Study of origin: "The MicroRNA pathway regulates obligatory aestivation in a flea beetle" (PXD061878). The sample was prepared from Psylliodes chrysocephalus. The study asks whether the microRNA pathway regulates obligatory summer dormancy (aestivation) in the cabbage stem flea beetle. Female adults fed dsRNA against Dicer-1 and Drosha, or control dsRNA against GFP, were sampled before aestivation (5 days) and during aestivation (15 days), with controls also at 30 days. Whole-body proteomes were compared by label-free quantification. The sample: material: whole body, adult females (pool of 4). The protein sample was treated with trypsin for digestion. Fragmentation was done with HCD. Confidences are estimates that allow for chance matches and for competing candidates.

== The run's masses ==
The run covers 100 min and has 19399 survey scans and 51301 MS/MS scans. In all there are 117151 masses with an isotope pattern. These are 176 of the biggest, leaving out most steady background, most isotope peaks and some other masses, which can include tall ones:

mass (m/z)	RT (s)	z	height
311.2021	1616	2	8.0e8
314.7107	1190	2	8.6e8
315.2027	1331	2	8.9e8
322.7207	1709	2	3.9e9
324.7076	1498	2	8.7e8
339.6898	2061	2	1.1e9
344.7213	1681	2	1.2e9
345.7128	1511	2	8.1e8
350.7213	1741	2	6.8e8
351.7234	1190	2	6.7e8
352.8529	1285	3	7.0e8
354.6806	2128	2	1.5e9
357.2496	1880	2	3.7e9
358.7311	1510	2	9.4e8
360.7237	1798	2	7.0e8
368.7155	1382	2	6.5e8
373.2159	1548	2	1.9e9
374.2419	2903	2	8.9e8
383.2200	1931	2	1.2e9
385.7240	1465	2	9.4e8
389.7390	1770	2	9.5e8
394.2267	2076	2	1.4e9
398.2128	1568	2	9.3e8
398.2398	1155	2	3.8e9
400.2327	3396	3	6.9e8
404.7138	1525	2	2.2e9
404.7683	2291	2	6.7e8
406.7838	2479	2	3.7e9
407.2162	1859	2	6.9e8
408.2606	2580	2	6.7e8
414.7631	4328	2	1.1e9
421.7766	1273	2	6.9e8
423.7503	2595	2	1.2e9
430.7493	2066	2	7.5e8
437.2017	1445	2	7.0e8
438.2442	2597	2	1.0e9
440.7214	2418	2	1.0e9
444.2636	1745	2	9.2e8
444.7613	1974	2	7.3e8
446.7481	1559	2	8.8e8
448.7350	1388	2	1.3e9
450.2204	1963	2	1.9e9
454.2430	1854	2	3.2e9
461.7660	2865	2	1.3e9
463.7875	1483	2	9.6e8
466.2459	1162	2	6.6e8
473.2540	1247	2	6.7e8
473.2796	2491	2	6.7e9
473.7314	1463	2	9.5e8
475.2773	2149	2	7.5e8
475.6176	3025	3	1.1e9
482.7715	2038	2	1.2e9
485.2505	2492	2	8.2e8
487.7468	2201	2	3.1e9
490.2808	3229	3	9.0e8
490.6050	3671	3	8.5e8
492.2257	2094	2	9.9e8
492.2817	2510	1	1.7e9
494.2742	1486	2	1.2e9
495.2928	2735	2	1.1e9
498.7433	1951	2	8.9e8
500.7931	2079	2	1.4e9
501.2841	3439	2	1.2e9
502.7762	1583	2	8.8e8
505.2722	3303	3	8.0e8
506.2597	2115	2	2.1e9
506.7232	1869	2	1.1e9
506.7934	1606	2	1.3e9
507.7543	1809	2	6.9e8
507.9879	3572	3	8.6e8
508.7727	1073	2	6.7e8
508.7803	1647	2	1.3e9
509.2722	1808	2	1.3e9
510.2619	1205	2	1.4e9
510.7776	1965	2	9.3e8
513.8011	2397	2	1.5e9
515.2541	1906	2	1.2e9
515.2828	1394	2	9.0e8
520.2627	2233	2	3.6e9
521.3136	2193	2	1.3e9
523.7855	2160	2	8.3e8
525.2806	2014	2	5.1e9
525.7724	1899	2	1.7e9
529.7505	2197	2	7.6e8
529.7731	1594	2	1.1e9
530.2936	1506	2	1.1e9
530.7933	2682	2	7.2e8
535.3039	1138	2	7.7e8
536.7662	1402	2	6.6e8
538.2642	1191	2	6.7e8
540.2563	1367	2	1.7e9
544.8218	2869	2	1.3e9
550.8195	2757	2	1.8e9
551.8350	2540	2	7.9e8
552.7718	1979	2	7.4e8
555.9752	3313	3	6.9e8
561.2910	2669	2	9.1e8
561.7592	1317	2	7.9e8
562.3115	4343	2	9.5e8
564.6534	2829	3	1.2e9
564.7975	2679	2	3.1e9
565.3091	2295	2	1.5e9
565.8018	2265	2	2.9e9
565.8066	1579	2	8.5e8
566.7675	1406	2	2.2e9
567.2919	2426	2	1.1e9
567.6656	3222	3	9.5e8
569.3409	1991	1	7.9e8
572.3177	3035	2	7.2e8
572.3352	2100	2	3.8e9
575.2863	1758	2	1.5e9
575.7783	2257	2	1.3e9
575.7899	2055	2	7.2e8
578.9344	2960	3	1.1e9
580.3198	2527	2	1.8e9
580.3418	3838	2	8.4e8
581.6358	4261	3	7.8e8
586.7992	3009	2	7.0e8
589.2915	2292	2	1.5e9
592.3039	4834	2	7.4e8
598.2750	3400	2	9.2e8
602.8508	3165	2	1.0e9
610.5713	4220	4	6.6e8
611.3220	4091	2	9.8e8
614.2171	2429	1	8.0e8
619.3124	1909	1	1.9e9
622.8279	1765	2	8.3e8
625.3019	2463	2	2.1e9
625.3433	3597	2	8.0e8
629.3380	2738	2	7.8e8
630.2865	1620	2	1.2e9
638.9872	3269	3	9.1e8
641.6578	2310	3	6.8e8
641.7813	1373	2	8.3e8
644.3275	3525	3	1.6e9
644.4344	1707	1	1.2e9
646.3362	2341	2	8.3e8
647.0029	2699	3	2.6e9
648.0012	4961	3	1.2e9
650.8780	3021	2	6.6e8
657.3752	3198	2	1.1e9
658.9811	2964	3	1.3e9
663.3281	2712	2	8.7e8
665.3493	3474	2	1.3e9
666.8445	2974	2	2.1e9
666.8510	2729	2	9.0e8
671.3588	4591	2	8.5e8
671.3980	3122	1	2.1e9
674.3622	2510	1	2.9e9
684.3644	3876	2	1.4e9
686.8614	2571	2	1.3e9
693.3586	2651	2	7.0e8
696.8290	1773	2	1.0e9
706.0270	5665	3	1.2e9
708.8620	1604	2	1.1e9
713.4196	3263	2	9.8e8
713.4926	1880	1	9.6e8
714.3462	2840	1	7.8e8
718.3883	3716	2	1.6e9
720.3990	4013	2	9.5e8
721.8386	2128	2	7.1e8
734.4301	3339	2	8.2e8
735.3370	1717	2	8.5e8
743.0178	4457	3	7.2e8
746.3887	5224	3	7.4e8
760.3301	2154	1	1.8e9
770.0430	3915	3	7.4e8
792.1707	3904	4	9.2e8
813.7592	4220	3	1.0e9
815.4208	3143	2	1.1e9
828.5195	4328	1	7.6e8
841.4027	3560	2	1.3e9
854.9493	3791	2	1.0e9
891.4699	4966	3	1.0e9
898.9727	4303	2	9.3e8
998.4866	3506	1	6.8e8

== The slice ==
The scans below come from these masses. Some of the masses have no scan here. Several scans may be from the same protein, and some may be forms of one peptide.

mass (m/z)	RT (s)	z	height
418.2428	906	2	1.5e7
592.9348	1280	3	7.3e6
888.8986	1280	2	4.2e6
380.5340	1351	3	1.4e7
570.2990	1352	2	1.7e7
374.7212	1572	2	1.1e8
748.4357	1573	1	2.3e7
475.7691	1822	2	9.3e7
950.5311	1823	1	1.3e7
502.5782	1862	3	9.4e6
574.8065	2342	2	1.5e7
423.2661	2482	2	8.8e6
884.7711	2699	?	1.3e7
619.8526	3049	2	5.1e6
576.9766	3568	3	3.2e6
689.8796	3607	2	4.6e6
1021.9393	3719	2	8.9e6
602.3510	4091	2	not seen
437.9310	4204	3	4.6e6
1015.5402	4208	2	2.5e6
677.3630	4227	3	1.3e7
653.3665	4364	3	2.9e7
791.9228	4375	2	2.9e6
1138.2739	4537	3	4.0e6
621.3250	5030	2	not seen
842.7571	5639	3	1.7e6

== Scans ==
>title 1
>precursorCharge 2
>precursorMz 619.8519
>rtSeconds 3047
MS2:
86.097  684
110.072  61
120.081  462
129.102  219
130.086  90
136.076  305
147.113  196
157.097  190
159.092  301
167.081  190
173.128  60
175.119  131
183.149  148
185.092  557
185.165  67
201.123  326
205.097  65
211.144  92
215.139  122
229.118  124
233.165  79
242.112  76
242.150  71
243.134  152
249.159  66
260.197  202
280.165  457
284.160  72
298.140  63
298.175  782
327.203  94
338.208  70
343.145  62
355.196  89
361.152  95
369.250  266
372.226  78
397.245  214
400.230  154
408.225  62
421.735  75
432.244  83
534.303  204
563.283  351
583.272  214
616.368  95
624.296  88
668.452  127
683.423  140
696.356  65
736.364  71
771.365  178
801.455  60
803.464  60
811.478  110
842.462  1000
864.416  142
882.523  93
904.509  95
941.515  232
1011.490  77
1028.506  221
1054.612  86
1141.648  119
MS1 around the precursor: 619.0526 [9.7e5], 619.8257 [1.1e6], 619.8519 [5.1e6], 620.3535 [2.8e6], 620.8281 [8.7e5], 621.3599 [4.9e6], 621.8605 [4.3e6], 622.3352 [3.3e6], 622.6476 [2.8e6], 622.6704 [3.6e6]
Ions assigned:
L/I immonium	86.097
y1-H2O	129.102
y1-NH3	130.086
y1	147.113
a2	157.097
b2-H2O	167.081
internal-SI-CO	173.128
b2	185.092
internal-SI	201.123
internal-DI	229.118
internal-ALG	242.150
y2	260.197
b3-H2O	280.165
internal-PEA	298.140
b3	298.175
a4	369.250
b4	397.245
y8^2+	421.735
y4	432.244
internal-PEALGD	583.272
y6	616.368
y8	842.462
y10	1054.612
y11	1141.648
Putative peptide: PSIVPEALGDIK
Reliability: confident
Lower-ranked matches: none
Source protein: Pyrroline-5-carboxylate reductase (PSYICH_LOCUS8527, A0A9P0GCL4)

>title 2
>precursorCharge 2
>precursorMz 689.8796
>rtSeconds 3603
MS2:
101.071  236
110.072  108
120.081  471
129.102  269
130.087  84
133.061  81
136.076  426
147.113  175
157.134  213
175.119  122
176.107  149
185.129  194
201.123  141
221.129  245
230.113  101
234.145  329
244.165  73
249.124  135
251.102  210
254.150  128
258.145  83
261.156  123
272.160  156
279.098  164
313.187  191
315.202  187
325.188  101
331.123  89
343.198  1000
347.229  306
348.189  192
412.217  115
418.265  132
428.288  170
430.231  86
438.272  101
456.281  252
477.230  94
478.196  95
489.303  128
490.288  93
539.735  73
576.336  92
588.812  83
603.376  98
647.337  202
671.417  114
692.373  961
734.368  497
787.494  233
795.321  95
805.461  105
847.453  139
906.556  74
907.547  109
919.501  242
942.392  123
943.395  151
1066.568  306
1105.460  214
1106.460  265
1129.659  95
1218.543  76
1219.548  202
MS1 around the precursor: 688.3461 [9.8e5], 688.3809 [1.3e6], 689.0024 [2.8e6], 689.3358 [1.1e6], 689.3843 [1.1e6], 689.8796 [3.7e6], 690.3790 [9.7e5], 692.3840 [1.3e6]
Ions assigned:
Q immonium	101.071
F immonium	120.081
Y immonium	136.076
a2	157.134
y1	175.119
b2	185.129
internal-PGV	254.150
internal-GVT	258.145
b3	313.187
internal-NIP	325.188
y10-H2O^2+	588.812
y6	692.373
y7	805.461
y8	919.501
y9	1066.568
Putative peptide: ALQFNIPGVTYR
Reliability: confident
Lower-ranked matches: none
Source protein: NEDD8-activating enzyme E1 catalytic subunit (PSYICH_LOCUS7279, A0A9P0CU46)

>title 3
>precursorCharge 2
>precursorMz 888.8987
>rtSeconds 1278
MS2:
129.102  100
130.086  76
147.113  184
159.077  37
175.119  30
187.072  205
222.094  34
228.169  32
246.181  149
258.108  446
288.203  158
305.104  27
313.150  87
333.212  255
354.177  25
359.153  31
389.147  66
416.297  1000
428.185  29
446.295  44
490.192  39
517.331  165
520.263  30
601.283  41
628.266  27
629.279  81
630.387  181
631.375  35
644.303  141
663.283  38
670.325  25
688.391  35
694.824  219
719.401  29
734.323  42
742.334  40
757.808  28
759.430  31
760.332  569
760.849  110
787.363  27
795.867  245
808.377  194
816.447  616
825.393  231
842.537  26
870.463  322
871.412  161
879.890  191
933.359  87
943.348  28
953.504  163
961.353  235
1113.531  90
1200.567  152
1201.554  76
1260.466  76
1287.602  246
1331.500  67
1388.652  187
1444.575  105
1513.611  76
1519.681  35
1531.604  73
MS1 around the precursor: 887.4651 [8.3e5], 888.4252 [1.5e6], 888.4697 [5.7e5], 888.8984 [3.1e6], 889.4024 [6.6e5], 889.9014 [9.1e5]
Ions assigned:
y1-H2O	129.102
y1-NH3	130.086
y1	147.113
a2	159.077
b2	187.072
y2-H2O	228.169
y2	246.181
b3	258.108
y3	333.212
b4	389.147
y4	446.295
b5	490.192
y5	517.331
y12^2+	644.303
y13^2+	694.824
y7	719.401
y15-NH3^2+	787.363
y15^2+	795.867
y8	816.447
precursor-H2O^2+	879.890
a9	933.359
b9-H2O	943.348
y9	953.504
b9	961.353
y10	1113.531
y11	1200.567
b12	1260.466
y12	1287.602
b13	1331.500
y13	1388.652
b14	1444.575
b15-H2O	1513.611
y14	1519.681
b15	1531.604
Putative peptide: GEAMTSSC(+57.02)HPSDALSVK
Reliability: confident
Lower-ranked matches: none
Source protein: Pyrroline-5-carboxylate reductase (PSYICH_LOCUS8527, A0A9P0GCL4)

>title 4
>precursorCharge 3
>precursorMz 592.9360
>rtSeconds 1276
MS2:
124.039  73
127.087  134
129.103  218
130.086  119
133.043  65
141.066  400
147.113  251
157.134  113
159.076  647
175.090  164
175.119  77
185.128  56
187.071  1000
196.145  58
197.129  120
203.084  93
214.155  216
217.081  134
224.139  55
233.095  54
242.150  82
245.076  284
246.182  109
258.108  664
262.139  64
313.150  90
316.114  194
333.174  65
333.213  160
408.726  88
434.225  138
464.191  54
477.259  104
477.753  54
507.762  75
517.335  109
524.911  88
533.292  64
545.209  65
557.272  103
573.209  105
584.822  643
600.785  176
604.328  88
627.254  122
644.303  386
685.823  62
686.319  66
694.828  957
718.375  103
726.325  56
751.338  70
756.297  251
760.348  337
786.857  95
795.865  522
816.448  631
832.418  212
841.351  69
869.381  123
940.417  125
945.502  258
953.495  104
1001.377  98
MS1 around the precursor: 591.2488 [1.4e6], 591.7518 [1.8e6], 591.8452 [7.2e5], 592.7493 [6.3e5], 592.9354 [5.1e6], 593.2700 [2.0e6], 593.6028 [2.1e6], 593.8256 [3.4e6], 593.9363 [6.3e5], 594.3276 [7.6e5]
The same neutral mass as scan 3, at another charge and at about the same time. Recurring here: that scan's y1, y2, y3, y5, y8, y12^2+, y13^2+ and y15^2+.
Ions assigned:
y1-H2O	129.103
y1-NH3	130.086
C(cam) immonium	133.043
y1	147.113
internal-AL-CO	157.134
a2	159.076
internal-AM-CO	175.090
internal-AL	185.128
b2	187.071
internal-AM	203.084
internal-MT	233.095
y2	246.182
b3	258.108
y3	333.213
y8^2+	408.726
y9^2+	477.259
y5	517.335
y10^2+	557.272
y11^2+	600.785
y12^2+	644.303
y13-H2O^2+	685.823
y13-NH3^2+	686.319
y13^2+	694.828
y14-H2O^2+	751.338
y14^2+	760.348
y15-H2O^2+	786.857
y15^2+	795.865
y8	816.448
Putative peptide: GEAMTSSC(+57.02)HPSDALSVK
Reliability: confident
Lower-ranked matches: none
Source protein: Pyrroline-5-carboxylate reductase (PSYICH_LOCUS8527, A0A9P0GCL4)
Likely co-fragmented peptide: DEAIEYC(+57.02)ER (2+), giving y1 175.119, b2 245.076, b3 316.114, y3 464.191, y4 627.254, y5 756.297, y6 869.381, y7 940.417

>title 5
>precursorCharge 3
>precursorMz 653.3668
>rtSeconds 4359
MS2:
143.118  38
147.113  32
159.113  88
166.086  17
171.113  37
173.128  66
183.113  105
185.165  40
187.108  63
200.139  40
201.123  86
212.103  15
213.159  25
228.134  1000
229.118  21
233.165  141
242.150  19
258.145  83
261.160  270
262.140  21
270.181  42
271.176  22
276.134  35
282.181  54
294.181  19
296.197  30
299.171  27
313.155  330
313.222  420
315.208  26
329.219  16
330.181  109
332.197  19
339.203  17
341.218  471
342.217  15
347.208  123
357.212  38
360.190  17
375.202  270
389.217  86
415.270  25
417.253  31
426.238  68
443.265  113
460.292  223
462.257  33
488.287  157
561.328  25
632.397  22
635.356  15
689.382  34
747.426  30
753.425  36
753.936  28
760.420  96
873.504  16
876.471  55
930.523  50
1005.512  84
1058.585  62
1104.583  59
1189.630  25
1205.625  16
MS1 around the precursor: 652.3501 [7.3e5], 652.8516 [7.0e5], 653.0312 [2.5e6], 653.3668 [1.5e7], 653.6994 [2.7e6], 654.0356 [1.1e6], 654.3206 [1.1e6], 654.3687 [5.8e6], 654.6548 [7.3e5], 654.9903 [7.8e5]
Ions assigned:
y1	147.113
a2	159.113
b2	187.108
b3	258.145
y2	262.140
a4	329.219
b4-H2O	339.203
b4	357.212
y4	462.257
y5	561.328
y6	689.382
y7	760.420
y8	873.504
y9	930.523
y11	1058.585
y12	1189.630
Putative peptide: SVAVLGAGLMGAGIAQVTVDK at M+1
Reliability: fairly confident
Lower-ranked matches: none
Source protein: Trifunctional enzyme subunit alpha, mitochondrial (PSYICH_LOCUS4018, A0A9P0CMP8)

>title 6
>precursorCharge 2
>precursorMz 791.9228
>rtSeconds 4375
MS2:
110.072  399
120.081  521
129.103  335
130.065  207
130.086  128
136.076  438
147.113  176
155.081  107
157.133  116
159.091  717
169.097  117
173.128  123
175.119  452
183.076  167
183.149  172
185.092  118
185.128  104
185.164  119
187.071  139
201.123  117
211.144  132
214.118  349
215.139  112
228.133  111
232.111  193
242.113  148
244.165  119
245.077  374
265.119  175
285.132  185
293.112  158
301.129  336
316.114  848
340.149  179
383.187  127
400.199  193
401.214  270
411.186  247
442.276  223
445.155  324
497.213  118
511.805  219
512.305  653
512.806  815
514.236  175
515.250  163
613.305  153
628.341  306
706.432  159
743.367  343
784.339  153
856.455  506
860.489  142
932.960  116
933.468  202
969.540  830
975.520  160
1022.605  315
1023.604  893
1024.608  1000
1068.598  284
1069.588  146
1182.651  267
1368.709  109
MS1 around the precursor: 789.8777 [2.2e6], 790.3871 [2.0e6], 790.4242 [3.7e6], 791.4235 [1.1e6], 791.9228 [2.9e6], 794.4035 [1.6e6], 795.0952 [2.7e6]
Ions assigned:
W immonium	159.091
y1	175.119
b2	214.118
b3	400.199
y3	401.214
b4-NH3	497.213
b4	514.236
y4	515.250
b5	613.305
y5	628.341
y6	743.367
y7	856.455
y8	969.540
y9	1068.598
y10	1182.651
y11	1368.709
Putative peptide: VNWNVLIDLNPER at M+1
Reliability: confident
Lower-ranked matches: none
Source protein: Elongator complex protein 1 (PSYICH_LOCUS13155, A0A9P0D8C5)

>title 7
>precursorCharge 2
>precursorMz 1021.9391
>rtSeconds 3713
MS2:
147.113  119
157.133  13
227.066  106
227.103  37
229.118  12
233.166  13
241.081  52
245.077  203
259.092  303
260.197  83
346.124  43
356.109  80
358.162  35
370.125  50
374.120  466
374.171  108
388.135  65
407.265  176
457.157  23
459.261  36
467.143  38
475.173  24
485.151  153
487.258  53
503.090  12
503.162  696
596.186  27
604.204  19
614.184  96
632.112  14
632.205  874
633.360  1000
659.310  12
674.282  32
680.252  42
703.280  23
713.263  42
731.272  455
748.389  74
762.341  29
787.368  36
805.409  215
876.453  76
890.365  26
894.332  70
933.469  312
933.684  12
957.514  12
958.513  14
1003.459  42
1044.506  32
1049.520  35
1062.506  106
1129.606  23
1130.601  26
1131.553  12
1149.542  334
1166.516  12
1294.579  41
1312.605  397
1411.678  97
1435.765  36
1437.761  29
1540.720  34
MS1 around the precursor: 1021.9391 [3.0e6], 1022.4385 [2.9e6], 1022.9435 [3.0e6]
Ions assigned:
y1	147.113
b2-H2O	227.066
internal-PE	227.103
internal-EV	229.118
internal-EE-H2O	241.081
b2	245.077
internal-EE	259.092
y2	260.197
a3	346.124
b3-H2O	356.109
internal-EEV	358.162
internal-EEE-H2O	370.125
b3	374.120
internal-PEF	374.171
internal-EEE	388.135
y3	407.265
b4-H2O	485.151
internal-PEFI	487.258
b4	503.162
b5	632.205
y5	633.360
a6	703.280
b6-H2O	713.263
b6	731.272
y6	748.389
y7	805.409
y8	876.453
b7	894.332
y9	933.469
y10-H2O	1044.506
y10	1062.506
y11	1149.542
y12	1312.605
y13	1411.678
y14	1540.720
Putative peptide: (+42.01)-SDEEEVYSEGAGDPEFIK
Reliability: confident
Lower-ranked matches: none
Source protein: Troponin T (PSYICH_LOCUS3557, A0A9P0CL13)

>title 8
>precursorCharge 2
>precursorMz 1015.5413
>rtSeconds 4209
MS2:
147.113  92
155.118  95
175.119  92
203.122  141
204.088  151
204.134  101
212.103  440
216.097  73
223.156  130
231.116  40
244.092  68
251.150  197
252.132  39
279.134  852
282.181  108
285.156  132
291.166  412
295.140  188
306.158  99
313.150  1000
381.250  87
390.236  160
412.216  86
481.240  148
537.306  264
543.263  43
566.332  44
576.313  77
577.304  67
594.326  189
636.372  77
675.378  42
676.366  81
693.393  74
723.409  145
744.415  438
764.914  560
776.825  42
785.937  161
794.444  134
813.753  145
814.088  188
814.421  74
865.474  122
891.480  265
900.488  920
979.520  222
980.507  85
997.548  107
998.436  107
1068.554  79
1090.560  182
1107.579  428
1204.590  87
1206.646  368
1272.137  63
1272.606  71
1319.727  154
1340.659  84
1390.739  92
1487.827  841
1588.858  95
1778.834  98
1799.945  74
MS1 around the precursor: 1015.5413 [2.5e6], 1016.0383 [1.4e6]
Ions assigned:
y1	147.113
a2	203.122
y2	204.134
internal-PN	212.103
internal-NT	216.097
b2	231.116
internal-PAL	282.181
y3	291.166
internal-PNT-H2O	295.140
internal-PNT	313.150
internal-PALV	381.250
y4	390.236
internal-PNTPA	481.240
y5	537.306
b5	543.263
internal-PNTPAL	594.326
y6	636.372
y7	723.409
y15^2+	744.415
y16-H2O^2+	785.937
y8	794.444
y9	865.474
y18-H2O^2+	891.480
y18^2+	900.488
y10	979.520
y11-NH3	1090.560
y11	1107.579
y12	1206.646
y13	1319.727
y15	1487.827
y16	1588.858
y18	1799.945
Putative peptide: VMPNTPALVQNAASVFVSGK
Reliability: confident
Lower-ranked matches: none
Source protein: Pyrroline-5-carboxylate reductase (PSYICH_LOCUS8527, A0A9P0GCL4)

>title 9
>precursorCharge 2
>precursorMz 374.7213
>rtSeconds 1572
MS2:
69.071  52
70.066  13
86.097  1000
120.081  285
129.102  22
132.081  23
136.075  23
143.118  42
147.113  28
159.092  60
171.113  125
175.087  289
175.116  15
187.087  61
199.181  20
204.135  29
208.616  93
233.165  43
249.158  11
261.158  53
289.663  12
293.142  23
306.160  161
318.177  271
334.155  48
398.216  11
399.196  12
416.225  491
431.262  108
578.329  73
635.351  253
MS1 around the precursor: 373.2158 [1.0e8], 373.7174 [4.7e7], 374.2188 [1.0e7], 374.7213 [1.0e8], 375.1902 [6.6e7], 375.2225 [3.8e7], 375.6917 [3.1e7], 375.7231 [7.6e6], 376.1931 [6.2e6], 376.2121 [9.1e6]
Ions assigned:
L/I immonium	86.097
F immonium	120.081
y1-H2O	129.102
a2	143.118
y1	147.113
b2	171.113
y2	204.135
y3	261.158
b3	318.177
b4	431.262
y6	578.329
y7	635.351
Putative peptide: IGFIGGGK
Reliability: confident
Lower-ranked matches: none
Source protein: Pyrroline-5-carboxylate reductase (PSYICH_LOCUS8527, A0A9P0GCL4)

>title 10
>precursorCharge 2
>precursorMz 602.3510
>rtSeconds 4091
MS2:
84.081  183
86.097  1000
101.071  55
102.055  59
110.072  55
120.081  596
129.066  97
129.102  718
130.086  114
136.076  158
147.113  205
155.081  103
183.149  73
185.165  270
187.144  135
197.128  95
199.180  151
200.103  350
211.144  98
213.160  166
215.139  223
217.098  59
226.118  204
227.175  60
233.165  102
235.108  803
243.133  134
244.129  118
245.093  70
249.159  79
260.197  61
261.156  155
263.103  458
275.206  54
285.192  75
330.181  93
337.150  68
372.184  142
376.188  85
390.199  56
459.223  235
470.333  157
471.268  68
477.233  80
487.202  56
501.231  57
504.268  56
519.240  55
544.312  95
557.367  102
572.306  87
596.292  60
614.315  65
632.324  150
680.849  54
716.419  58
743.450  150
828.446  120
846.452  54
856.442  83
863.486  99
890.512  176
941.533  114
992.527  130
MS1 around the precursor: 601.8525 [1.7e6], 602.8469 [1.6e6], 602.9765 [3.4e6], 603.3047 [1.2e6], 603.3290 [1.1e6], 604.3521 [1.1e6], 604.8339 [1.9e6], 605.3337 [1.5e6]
Ions assigned:
K-NH3 immonium	84.081
L/I immonium	86.097
a2	101.071
F immonium	120.081
b2	129.066
y1-H2O	129.102
y1-NH3	130.086
y1	147.113
b3	200.103
y2	260.197
y4	470.333
y5	557.367
y6	743.450
y7	890.512
Putative peptide: GAALFWSPLIK at M+1
Reliability: confident
Lower-ranked matches: none
Source protein: Arylsulfatase 1 (sulf1, A0A384WXF9)

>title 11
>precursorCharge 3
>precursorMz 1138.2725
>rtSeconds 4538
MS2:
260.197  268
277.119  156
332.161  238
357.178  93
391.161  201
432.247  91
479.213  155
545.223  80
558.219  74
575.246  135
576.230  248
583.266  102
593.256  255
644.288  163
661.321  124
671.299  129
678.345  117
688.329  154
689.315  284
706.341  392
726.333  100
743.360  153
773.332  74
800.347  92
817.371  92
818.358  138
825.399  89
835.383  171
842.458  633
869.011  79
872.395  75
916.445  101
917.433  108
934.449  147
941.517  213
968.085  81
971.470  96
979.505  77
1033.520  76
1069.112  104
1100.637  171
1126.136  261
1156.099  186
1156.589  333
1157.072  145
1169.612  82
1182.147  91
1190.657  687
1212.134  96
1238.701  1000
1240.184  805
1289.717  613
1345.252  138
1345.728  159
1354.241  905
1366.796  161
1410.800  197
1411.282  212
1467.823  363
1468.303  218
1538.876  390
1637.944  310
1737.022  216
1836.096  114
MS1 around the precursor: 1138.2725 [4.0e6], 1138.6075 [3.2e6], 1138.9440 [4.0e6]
Relative to scan 1, the neutral mass is about 2174.11 Da heavier. Shared peaks include scan 1's y2, y4 and y8.
Ions assigned:
y2	260.197
internal-FE	277.119
b3-H2O	332.161
internal-ENI	357.178
internal-FEN	391.161
y4	432.247
b4	479.213
b5-H2O	575.246
b5-NH3	576.230
b5	593.256
a6	678.345
b6-H2O	688.329
b6-NH3	689.315
b6	706.341
b7-H2O	817.371
b7-NH3	818.358
b7	835.383
y8	842.458
y17^2+	869.011
b8-H2O	916.445
b8-NH3	917.433
b8	934.449
y9	941.517
y19^2+	968.085
b9	1033.520
y21^2+	1069.112
y22^2+	1126.136
y23-NH3^2+	1182.147
y23^2+	1190.657
y12	1238.701
y24^2+	1240.184
y25^2+	1289.717
y26-H2O^2+	1345.252
y26-NH3^2+	1345.728
y26^2+	1354.241
y13	1366.796
y27^2+	1410.800
y14	1467.823
y15	1538.876
y16	1637.944
y17	1737.022
y18	1836.096
Putative peptide: TTFENIEVVENSDVVVVATKPSIVPEALGDIK
Reliability: confident
Lower-ranked matches: none
Source protein: Pyrroline-5-carboxylate reductase (PSYICH_LOCUS8527, A0A9P0GCL4)

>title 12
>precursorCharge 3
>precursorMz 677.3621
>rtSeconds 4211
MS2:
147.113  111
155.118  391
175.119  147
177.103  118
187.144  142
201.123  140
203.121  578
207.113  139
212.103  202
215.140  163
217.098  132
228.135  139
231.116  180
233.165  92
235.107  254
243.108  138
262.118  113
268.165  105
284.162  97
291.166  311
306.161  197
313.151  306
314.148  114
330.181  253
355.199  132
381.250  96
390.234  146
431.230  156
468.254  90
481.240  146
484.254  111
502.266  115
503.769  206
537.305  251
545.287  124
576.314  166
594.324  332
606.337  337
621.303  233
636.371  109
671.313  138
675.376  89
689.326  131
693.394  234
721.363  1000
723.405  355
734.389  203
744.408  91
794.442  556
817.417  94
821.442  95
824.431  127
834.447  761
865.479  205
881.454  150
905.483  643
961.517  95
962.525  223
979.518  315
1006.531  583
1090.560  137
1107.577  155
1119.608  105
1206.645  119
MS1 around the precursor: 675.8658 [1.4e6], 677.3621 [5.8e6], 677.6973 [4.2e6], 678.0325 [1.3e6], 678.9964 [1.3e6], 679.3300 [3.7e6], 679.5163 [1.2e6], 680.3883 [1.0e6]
The same neutral mass as scan 8, in a different charge state and at about the same time. The peaks in common include that scan's y6, y7, y8, y9, y10, y11, y12 and y15^2+.
Ions assigned:
y1	147.113
a2	203.121
b2	231.116
y3	291.166
internal-PNT	313.151
internal-QNA	314.148
internal-PALV	381.250
y4	390.234
internal-PNTPA	481.240
y5	537.305
y11-H2O^2+	545.287
internal-PNTPAL	594.324
y6	636.371
y7	723.405
y15^2+	744.408
y8	794.442
b8	824.431
y9	865.479
b9-H2O	905.483
y10-H2O	961.517
y10	979.518
y11-NH3	1090.560
y11	1107.577
y12	1206.645
Putative peptide: VMPNTPALVQNAASVFVSGK
Reliability: confident
Lower-ranked matches: none
Source protein: Pyrroline-5-carboxylate reductase (PSYICH_LOCUS8527, A0A9P0GCL4)

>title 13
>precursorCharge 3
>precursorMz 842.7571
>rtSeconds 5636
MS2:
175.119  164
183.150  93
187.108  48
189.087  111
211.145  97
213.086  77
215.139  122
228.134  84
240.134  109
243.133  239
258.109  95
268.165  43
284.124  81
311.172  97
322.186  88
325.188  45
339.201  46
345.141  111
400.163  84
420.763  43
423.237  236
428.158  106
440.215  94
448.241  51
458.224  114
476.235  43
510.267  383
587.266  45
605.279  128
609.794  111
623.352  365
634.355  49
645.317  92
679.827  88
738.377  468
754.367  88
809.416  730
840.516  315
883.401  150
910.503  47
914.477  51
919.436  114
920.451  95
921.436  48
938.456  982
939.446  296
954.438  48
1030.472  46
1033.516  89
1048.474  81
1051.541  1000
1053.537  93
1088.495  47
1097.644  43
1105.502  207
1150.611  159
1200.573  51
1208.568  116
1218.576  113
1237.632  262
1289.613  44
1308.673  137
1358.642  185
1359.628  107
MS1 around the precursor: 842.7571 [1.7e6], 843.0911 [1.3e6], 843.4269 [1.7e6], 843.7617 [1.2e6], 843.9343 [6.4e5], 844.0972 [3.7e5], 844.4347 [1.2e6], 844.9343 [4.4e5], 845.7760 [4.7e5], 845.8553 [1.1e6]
Ions assigned:
y1	175.119
internal-SV	187.108
b2	189.087
internal-LE-CO	215.139
internal-NL	228.134
internal-LE	243.133
b3-H2O	258.109
y2	322.186
b4-H2O	345.141
y3	423.237
a5	448.241
b5-H2O	458.224
b5	476.235
y4	510.267
b6-H2O	587.266
b6	605.279
y5	623.352
y6	738.377
y7	809.416
b9	919.436
y8-H2O	920.451
y8-NH3	921.436
y8	938.456
b10-H2O	1030.472
y9-H2O	1033.516
b10	1048.474
y9	1051.541
b11	1105.502
y10	1150.611
b12-H2O	1200.573
b12	1218.576
y11	1237.632
b13	1289.613
y12	1308.673
b14-H2O	1358.642
b14-NH3	1359.628
Putative peptide: STSSLESNLEGLASVLEADLSTFR
Reliability: confident
Lower-ranked matches: none
Source protein: Nuclear cap-binding protein subunit 1 (PSYICH_LOCUS1717, A0A9P0G335)

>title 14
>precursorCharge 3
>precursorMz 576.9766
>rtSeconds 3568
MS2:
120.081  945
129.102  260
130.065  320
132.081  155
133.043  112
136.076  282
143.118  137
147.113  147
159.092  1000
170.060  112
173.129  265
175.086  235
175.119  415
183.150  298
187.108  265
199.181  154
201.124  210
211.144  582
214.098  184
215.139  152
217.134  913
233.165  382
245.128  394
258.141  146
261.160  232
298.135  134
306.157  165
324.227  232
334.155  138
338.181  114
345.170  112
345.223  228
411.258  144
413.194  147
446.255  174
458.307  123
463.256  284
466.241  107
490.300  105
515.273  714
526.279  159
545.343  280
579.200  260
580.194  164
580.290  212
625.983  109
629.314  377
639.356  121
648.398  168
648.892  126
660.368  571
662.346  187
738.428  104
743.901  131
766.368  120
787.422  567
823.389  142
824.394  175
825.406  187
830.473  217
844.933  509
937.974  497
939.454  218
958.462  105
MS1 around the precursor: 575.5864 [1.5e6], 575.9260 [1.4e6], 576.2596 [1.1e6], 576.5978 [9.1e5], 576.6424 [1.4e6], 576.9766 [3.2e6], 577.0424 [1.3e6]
Ions assigned:
F immonium	120.081
C(cam) immonium	133.043
y1	175.119
y3	345.223
b3	413.194
y4	458.307
b4	526.279
y5	545.343
b5	639.356
y6	660.368
b6	738.428
y8	830.473
Putative peptide: QFHIIVC(+57.02)GLDSIVAR at M+1
Reliability: fairly confident
Lower-ranked matches: none
Source protein: NEDD8-activating enzyme E1 catalytic subunit (PSYICH_LOCUS7279, A0A9P0CU46)

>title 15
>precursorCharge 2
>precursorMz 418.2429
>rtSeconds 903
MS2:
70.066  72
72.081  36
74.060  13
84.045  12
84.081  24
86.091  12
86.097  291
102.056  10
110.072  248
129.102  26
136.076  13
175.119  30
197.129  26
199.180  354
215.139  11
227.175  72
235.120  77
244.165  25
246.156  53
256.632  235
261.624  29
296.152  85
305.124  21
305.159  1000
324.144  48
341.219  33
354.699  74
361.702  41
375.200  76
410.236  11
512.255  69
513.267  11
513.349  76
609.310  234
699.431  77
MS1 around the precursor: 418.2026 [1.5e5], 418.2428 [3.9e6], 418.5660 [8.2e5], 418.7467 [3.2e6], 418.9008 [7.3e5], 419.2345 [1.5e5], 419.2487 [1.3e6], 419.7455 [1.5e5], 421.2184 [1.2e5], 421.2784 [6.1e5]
Ions assigned:
P immonium	70.066
E-H2O immonium	84.045
L/I immonium	86.097
E immonium	102.056
H immonium	110.072
y1	175.119
a2	199.180
b2	227.175
internal-PH	235.120
y2	246.156
y4^2+	256.632
y5-H2O^2+	296.152
y5^2+	305.159
y6^2+	361.702
y3	375.200
y4	512.255
y5	609.310
Putative peptide: LLPHEAR
Reliability: confident
Lower-ranked matches: none
Source protein: Pyrroline-5-carboxylate reductase (PSYICH_LOCUS8527, A0A9P0GCL4)

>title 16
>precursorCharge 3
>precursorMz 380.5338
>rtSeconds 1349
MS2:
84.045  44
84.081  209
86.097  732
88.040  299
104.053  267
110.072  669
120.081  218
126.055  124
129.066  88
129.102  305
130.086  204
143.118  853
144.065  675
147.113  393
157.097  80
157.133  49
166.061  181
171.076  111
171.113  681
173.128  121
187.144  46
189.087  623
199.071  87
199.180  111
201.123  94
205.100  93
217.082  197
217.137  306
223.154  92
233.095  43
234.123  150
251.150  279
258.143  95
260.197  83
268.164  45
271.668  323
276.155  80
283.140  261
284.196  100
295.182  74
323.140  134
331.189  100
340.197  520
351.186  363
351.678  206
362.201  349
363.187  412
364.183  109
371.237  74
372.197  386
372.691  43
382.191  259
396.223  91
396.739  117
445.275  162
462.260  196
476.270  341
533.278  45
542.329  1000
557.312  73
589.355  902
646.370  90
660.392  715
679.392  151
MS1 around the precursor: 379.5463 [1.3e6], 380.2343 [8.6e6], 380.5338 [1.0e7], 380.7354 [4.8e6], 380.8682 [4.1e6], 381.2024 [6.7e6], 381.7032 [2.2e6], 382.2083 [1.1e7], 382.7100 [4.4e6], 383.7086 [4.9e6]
Ions assigned:
Q-NH3 immonium	84.045
K-NH3 immonium	84.081
L/I immonium	86.097
a1	88.040
M immonium	104.053
H immonium	110.072
y1-H2O	129.102
y1-NH3	130.086
y1	147.113
a2	189.087
b2-H2O	199.071
b2	217.082
y2	260.197
y5^2+	271.668
internal-PGQ	283.140
y6^2+	340.197
internal-MIH	382.191
internal-PGQL	396.223
y7^2+	396.739
y4	445.275
y8^2+	462.260
y5	542.329
y6	679.392
Putative peptide: DTMIHPGQLK
Reliability: confident
Lower-ranked matches: none
Source protein: Pyrroline-5-carboxylate reductase (PSYICH_LOCUS8527, A0A9P0GCL4)

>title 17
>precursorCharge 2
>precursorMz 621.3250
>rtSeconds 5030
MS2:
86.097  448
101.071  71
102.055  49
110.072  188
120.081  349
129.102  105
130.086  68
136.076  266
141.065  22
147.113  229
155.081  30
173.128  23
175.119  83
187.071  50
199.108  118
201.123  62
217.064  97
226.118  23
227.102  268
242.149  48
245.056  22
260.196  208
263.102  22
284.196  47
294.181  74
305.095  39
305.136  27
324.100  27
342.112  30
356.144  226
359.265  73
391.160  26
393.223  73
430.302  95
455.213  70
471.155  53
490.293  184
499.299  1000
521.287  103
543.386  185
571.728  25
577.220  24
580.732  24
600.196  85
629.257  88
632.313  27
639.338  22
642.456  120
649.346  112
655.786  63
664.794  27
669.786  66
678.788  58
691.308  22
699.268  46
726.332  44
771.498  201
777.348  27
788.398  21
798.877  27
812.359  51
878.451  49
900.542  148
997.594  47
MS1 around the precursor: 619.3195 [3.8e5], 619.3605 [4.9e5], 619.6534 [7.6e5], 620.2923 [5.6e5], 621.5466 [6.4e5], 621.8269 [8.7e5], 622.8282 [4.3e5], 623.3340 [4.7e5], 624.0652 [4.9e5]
Ions assigned:
L/I immonium	86.097
E immonium	102.055
y1-H2O	129.102
y1-NH3	130.086
y1	147.113
internal-TP	199.108
a2	217.064
internal-PE	227.102
b2	245.056
y2	260.196
internal-VLA	284.196
b3-H2O	324.100
b3	342.112
internal-PEE	356.144
y3	359.265
y4	430.302
internal-PEEV	455.213
b4	471.155
y9-H2O^2+	490.293
y9^2+	499.299
y5	543.386
b5	600.196
internal-PEEVLA	639.338
y6	642.456
b6	699.268
y7	771.498
y8	900.542
y9	997.594
Putative peptide: C(+39.99)TPEEVLAVLK
Reliability: leaning
Lower-ranked matches: none
Source protein: Nuclear cap-binding protein subunit 1 (PSYICH_LOCUS1717, A0A9P0G335), if the peptide is right

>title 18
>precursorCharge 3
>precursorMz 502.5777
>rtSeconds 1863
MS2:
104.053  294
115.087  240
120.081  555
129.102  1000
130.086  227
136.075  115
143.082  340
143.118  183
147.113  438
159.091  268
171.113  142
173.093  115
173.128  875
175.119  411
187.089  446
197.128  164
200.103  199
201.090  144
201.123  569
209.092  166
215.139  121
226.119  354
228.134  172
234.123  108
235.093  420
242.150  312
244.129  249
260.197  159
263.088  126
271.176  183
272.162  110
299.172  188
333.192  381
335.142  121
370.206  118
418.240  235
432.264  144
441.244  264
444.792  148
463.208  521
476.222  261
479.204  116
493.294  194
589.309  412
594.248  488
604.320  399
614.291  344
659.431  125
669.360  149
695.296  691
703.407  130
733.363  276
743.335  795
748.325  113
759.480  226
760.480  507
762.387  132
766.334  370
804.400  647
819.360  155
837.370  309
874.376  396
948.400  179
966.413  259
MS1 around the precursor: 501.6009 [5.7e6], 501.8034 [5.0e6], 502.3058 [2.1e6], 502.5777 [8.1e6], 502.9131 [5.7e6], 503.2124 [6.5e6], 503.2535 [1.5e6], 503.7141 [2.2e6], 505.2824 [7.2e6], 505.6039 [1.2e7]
Ions assigned:
M immonium	104.053
a2	115.087
b2	143.082
y1	175.119
internal-AGA	200.103
internal-AAT-H2O	226.119
internal-VAG	228.134
b3	242.150
internal-AAT	244.129
internal-AVAG	299.172
b5	370.206
b6	441.244
y3	463.208
y4	594.248
b8	669.360
y5	695.296
y6-H2O	748.325
y6	766.334
y7-H2O	819.360
y7	837.370
y8-H2O	948.400
y8	966.413
Putative peptide: AAVAGAVEAATMQC(+57.02)R
Reliability: confident
Lower-ranked matches: none
Source protein: Pyrroline-5-carboxylate reductase (PSYICH_LOCUS8527, A0A9P0GCL4)

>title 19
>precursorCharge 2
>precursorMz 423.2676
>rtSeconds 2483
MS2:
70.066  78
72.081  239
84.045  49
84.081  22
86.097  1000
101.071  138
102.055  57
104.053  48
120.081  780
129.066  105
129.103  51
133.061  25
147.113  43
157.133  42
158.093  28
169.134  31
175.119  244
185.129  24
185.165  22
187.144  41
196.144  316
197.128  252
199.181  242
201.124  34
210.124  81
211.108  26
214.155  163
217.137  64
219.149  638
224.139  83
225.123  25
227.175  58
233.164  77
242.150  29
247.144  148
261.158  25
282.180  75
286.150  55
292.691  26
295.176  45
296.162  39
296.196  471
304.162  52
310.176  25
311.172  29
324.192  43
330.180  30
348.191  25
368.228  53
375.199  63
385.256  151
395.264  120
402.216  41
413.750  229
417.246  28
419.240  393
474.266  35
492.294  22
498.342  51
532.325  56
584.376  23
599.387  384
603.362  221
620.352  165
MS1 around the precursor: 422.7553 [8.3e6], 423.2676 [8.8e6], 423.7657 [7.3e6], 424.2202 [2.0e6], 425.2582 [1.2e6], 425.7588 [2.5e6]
Ions assigned:
P immonium	70.066
V immonium	72.081
L/I immonium	86.097
F immonium	120.081
y1-NH3	158.093
y1	175.119
internal-VT	201.124
a2	219.149
b2	247.144
b3-H2O	330.180
b3	348.191
y3-NH3	368.228
y3	385.256
y4	498.342
y5	599.387
Putative peptide: FVTLPIR
Reliability: fairly confident
Lower-ranked matches: none
Source protein: Peptidase S1 domain-containing protein (PSYICH_LOCUS4044, A0A9P0GAJ6)

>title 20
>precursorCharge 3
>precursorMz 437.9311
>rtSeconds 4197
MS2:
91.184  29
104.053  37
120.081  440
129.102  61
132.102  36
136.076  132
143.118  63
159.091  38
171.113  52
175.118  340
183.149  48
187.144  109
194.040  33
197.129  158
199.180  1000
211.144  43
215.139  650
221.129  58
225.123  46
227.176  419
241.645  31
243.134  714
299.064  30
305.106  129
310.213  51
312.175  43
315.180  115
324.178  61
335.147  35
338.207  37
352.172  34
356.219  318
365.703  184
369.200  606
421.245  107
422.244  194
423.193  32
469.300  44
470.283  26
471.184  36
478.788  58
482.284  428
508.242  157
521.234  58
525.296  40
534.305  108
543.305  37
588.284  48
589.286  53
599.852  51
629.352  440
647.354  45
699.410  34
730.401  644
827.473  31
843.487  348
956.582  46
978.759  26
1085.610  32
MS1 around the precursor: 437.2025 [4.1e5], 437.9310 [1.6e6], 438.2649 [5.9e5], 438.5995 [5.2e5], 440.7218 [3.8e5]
Ions assigned: nothing assigned
Putative peptide: no peptide assigned

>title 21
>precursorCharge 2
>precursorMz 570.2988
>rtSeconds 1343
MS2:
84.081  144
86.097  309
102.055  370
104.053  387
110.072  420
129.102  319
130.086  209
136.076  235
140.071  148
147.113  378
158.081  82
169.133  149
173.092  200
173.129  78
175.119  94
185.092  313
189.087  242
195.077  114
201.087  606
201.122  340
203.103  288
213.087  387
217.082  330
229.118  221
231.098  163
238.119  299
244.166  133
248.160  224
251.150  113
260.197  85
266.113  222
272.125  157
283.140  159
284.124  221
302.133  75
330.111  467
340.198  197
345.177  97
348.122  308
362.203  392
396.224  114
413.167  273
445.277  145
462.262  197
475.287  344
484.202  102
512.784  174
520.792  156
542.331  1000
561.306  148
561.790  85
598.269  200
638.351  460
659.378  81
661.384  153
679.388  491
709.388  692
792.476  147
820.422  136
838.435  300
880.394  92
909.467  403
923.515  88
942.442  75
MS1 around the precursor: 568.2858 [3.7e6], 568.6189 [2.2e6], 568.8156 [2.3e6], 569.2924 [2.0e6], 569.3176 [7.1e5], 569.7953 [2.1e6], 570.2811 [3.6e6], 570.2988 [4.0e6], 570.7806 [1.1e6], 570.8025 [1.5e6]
Same neutral mass as scan 16, in a different charge state and at about the same time. Recurring here: scan 16's b2, y1, y2, y4, y5, y6, y6^2+ and y8^2+.
Ions assigned:
K-NH3 immonium	84.081
L/I immonium	86.097
M immonium	104.053
H immonium	110.072
y1-H2O	129.102
y1-NH3	130.086
y1	147.113
a2	189.087
b2	217.082
y2	260.197
internal-PGQ	283.140
b3-H2O	330.111
y6^2+	340.198
b3	348.122
internal-PGQL	396.224
y4	445.277
y8^2+	462.262
y9^2+	512.784
y5	542.331
precursor-NH3^2+	561.790
b5	598.269
y6	679.388
y7	792.476
b8	880.394
y8	923.515
Putative peptide: DTMIHPGQLK
Reliability: confident
Lower-ranked matches: none
Source protein: Pyrroline-5-carboxylate reductase (PSYICH_LOCUS8527, A0A9P0GCL4)
Likely co-fragmented peptide: ETAEAYLNTK (2+), giving b2 231.098, y2 248.160, b3 302.133, y3 362.203, y4 475.287, y5 638.351, y6 709.388, y7 838.435, y8 909.467

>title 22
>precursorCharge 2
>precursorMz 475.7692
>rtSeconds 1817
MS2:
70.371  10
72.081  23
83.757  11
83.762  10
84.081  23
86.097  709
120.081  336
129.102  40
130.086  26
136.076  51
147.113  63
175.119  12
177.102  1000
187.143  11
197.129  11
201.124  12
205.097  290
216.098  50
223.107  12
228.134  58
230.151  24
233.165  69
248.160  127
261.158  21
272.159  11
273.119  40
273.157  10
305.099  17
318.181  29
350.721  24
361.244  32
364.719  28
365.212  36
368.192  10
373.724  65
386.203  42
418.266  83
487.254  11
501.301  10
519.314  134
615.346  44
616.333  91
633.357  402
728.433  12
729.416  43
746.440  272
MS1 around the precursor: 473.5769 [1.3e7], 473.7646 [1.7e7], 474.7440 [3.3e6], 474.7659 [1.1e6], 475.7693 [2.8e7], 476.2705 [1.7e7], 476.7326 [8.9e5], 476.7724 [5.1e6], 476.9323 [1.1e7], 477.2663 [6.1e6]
Ions assigned:
K-NH3 immonium	84.081
L/I immonium	86.097
F immonium	120.081
y1-H2O	129.102
y1-NH3	130.086
y1	147.113
a2	177.102
y4-NH3^2+	201.124
b2	205.097
internal-NT	216.098
internal-IN	228.134
y2-H2O	230.151
internal-FI-CO	233.165
y2	248.160
internal-FI	261.158
internal-TGL	272.159
internal-NTG	273.119
b3	318.181
y3	361.244
y7-H2O^2+	364.719
y7-NH3^2+	365.212
y7^2+	373.724
internal-INTG	386.203
y4	418.266
y5-H2O	501.301
y5	519.314
y6-H2O	615.346
y6-NH3	616.333
y6	633.357
y7-H2O	728.433
y7-NH3	729.416
y7	746.440
Putative peptide: GFINTGLTK
Reliability: confident
Lower-ranked matches: none
Source protein: Pyrroline-5-carboxylate reductase (PSYICH_LOCUS8527, A0A9P0GCL4)

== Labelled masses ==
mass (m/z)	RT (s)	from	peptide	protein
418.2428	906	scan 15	LLPHEAR	Pyrroline-5-carboxylate reductase (A0A9P0GCL4)
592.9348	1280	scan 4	GEAMTSSC(+57.02)HPSDALSVK	Pyrroline-5-carboxylate reductase (A0A9P0GCL4)
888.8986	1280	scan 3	GEAMTSSC(+57.02)HPSDALSVK	Pyrroline-5-carboxylate reductase (A0A9P0GCL4)
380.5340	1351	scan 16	DTMIHPGQLK	Pyrroline-5-carboxylate reductase (A0A9P0GCL4)
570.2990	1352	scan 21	DTMIHPGQLK	Pyrroline-5-carboxylate reductase (A0A9P0GCL4)
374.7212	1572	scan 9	IGFIGGGK	Pyrroline-5-carboxylate reductase (A0A9P0GCL4)
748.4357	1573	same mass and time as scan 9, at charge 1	IGFIGGGK	Pyrroline-5-carboxylate reductase (A0A9P0GCL4)
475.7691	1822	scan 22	GFINTGLTK	Pyrroline-5-carboxylate reductase (A0A9P0GCL4)
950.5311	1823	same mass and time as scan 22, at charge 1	GFINTGLTK	Pyrroline-5-carboxylate reductase (A0A9P0GCL4)
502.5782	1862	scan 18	AAVAGAVEAATMQC(+57.02)R	Pyrroline-5-carboxylate reductase (A0A9P0GCL4)
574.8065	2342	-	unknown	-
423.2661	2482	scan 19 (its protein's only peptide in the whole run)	FVTLPIR	Peptidase S1 domain-containing protein (A0A9P0GAJ6) (rests on one peptide)
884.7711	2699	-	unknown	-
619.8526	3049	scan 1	PSIVPEALGDIK	Pyrroline-5-carboxylate reductase (A0A9P0GCL4)
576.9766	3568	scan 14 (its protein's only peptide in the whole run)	QFHIIVC(+57.02)GLDSIVAR at M+1	NEDD8-activating enzyme E1 catalytic subunit (A0A9P0CU46) (rests on one peptide)
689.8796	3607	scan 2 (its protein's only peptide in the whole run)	ALQFNIPGVTYR	NEDD8-activating enzyme E1 catalytic subunit (A0A9P0CU46) (rests on one peptide)
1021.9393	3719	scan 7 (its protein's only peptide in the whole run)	(+42.01)-SDEEEVYSEGAGDPEFIK	Troponin T (A0A9P0CL13) (rests on one peptide)
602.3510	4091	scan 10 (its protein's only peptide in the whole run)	GAALFWSPLIK at M+1	sulf1 (rests on one peptide)
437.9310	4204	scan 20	unknown	-
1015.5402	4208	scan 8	VMPNTPALVQNAASVFVSGK	Pyrroline-5-carboxylate reductase (A0A9P0GCL4)
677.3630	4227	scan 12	VMPNTPALVQNAASVFVSGK	Pyrroline-5-carboxylate reductase (A0A9P0GCL4)
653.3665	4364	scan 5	SVAVLGAGLMGAGIAQVTVDK at M+1	Trifunctional enzyme subunit alpha, mitochondrial (A0A9P0CMP8)
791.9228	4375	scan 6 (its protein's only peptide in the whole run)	VNWNVLIDLNPER at M+1	Elongator complex protein 1 (A0A9P0D8C5) (rests on one peptide)
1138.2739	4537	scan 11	TTFENIEVVENSDVVVVATKPSIVPEALGDIK	Pyrroline-5-carboxylate reductase (A0A9P0GCL4)
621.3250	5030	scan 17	C(+39.99)TPEEVLAVLK (uncertain)	Nuclear cap-binding protein subunit 1 (A0A9P0G335), if the peptide is right
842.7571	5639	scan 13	STSSLESNLEGLASVLEADLSTFR	Nuclear cap-binding protein subunit 1 (A0A9P0G335)

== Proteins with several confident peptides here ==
- Scans 1, 3, 4, 8, 9, 11, 12, 15, 16, 18, 21 and 22: 9 peptides of Pyrroline-5-carboxylate reductase (PSYICH_LOCUS8527, A0A9P0GCL4). These scans cover residues 8-15, 23-48, 57-88, 113-119, 123-142, 222-231 and 255-269 of its 277 residues.
- Scans 2 and 14: 2 peptides of NEDD8-activating enzyme E1 catalytic subunit (PSYICH_LOCUS7279, A0A9P0CU46). These scans cover residues 132-146 and 261-272 of its 443 residues.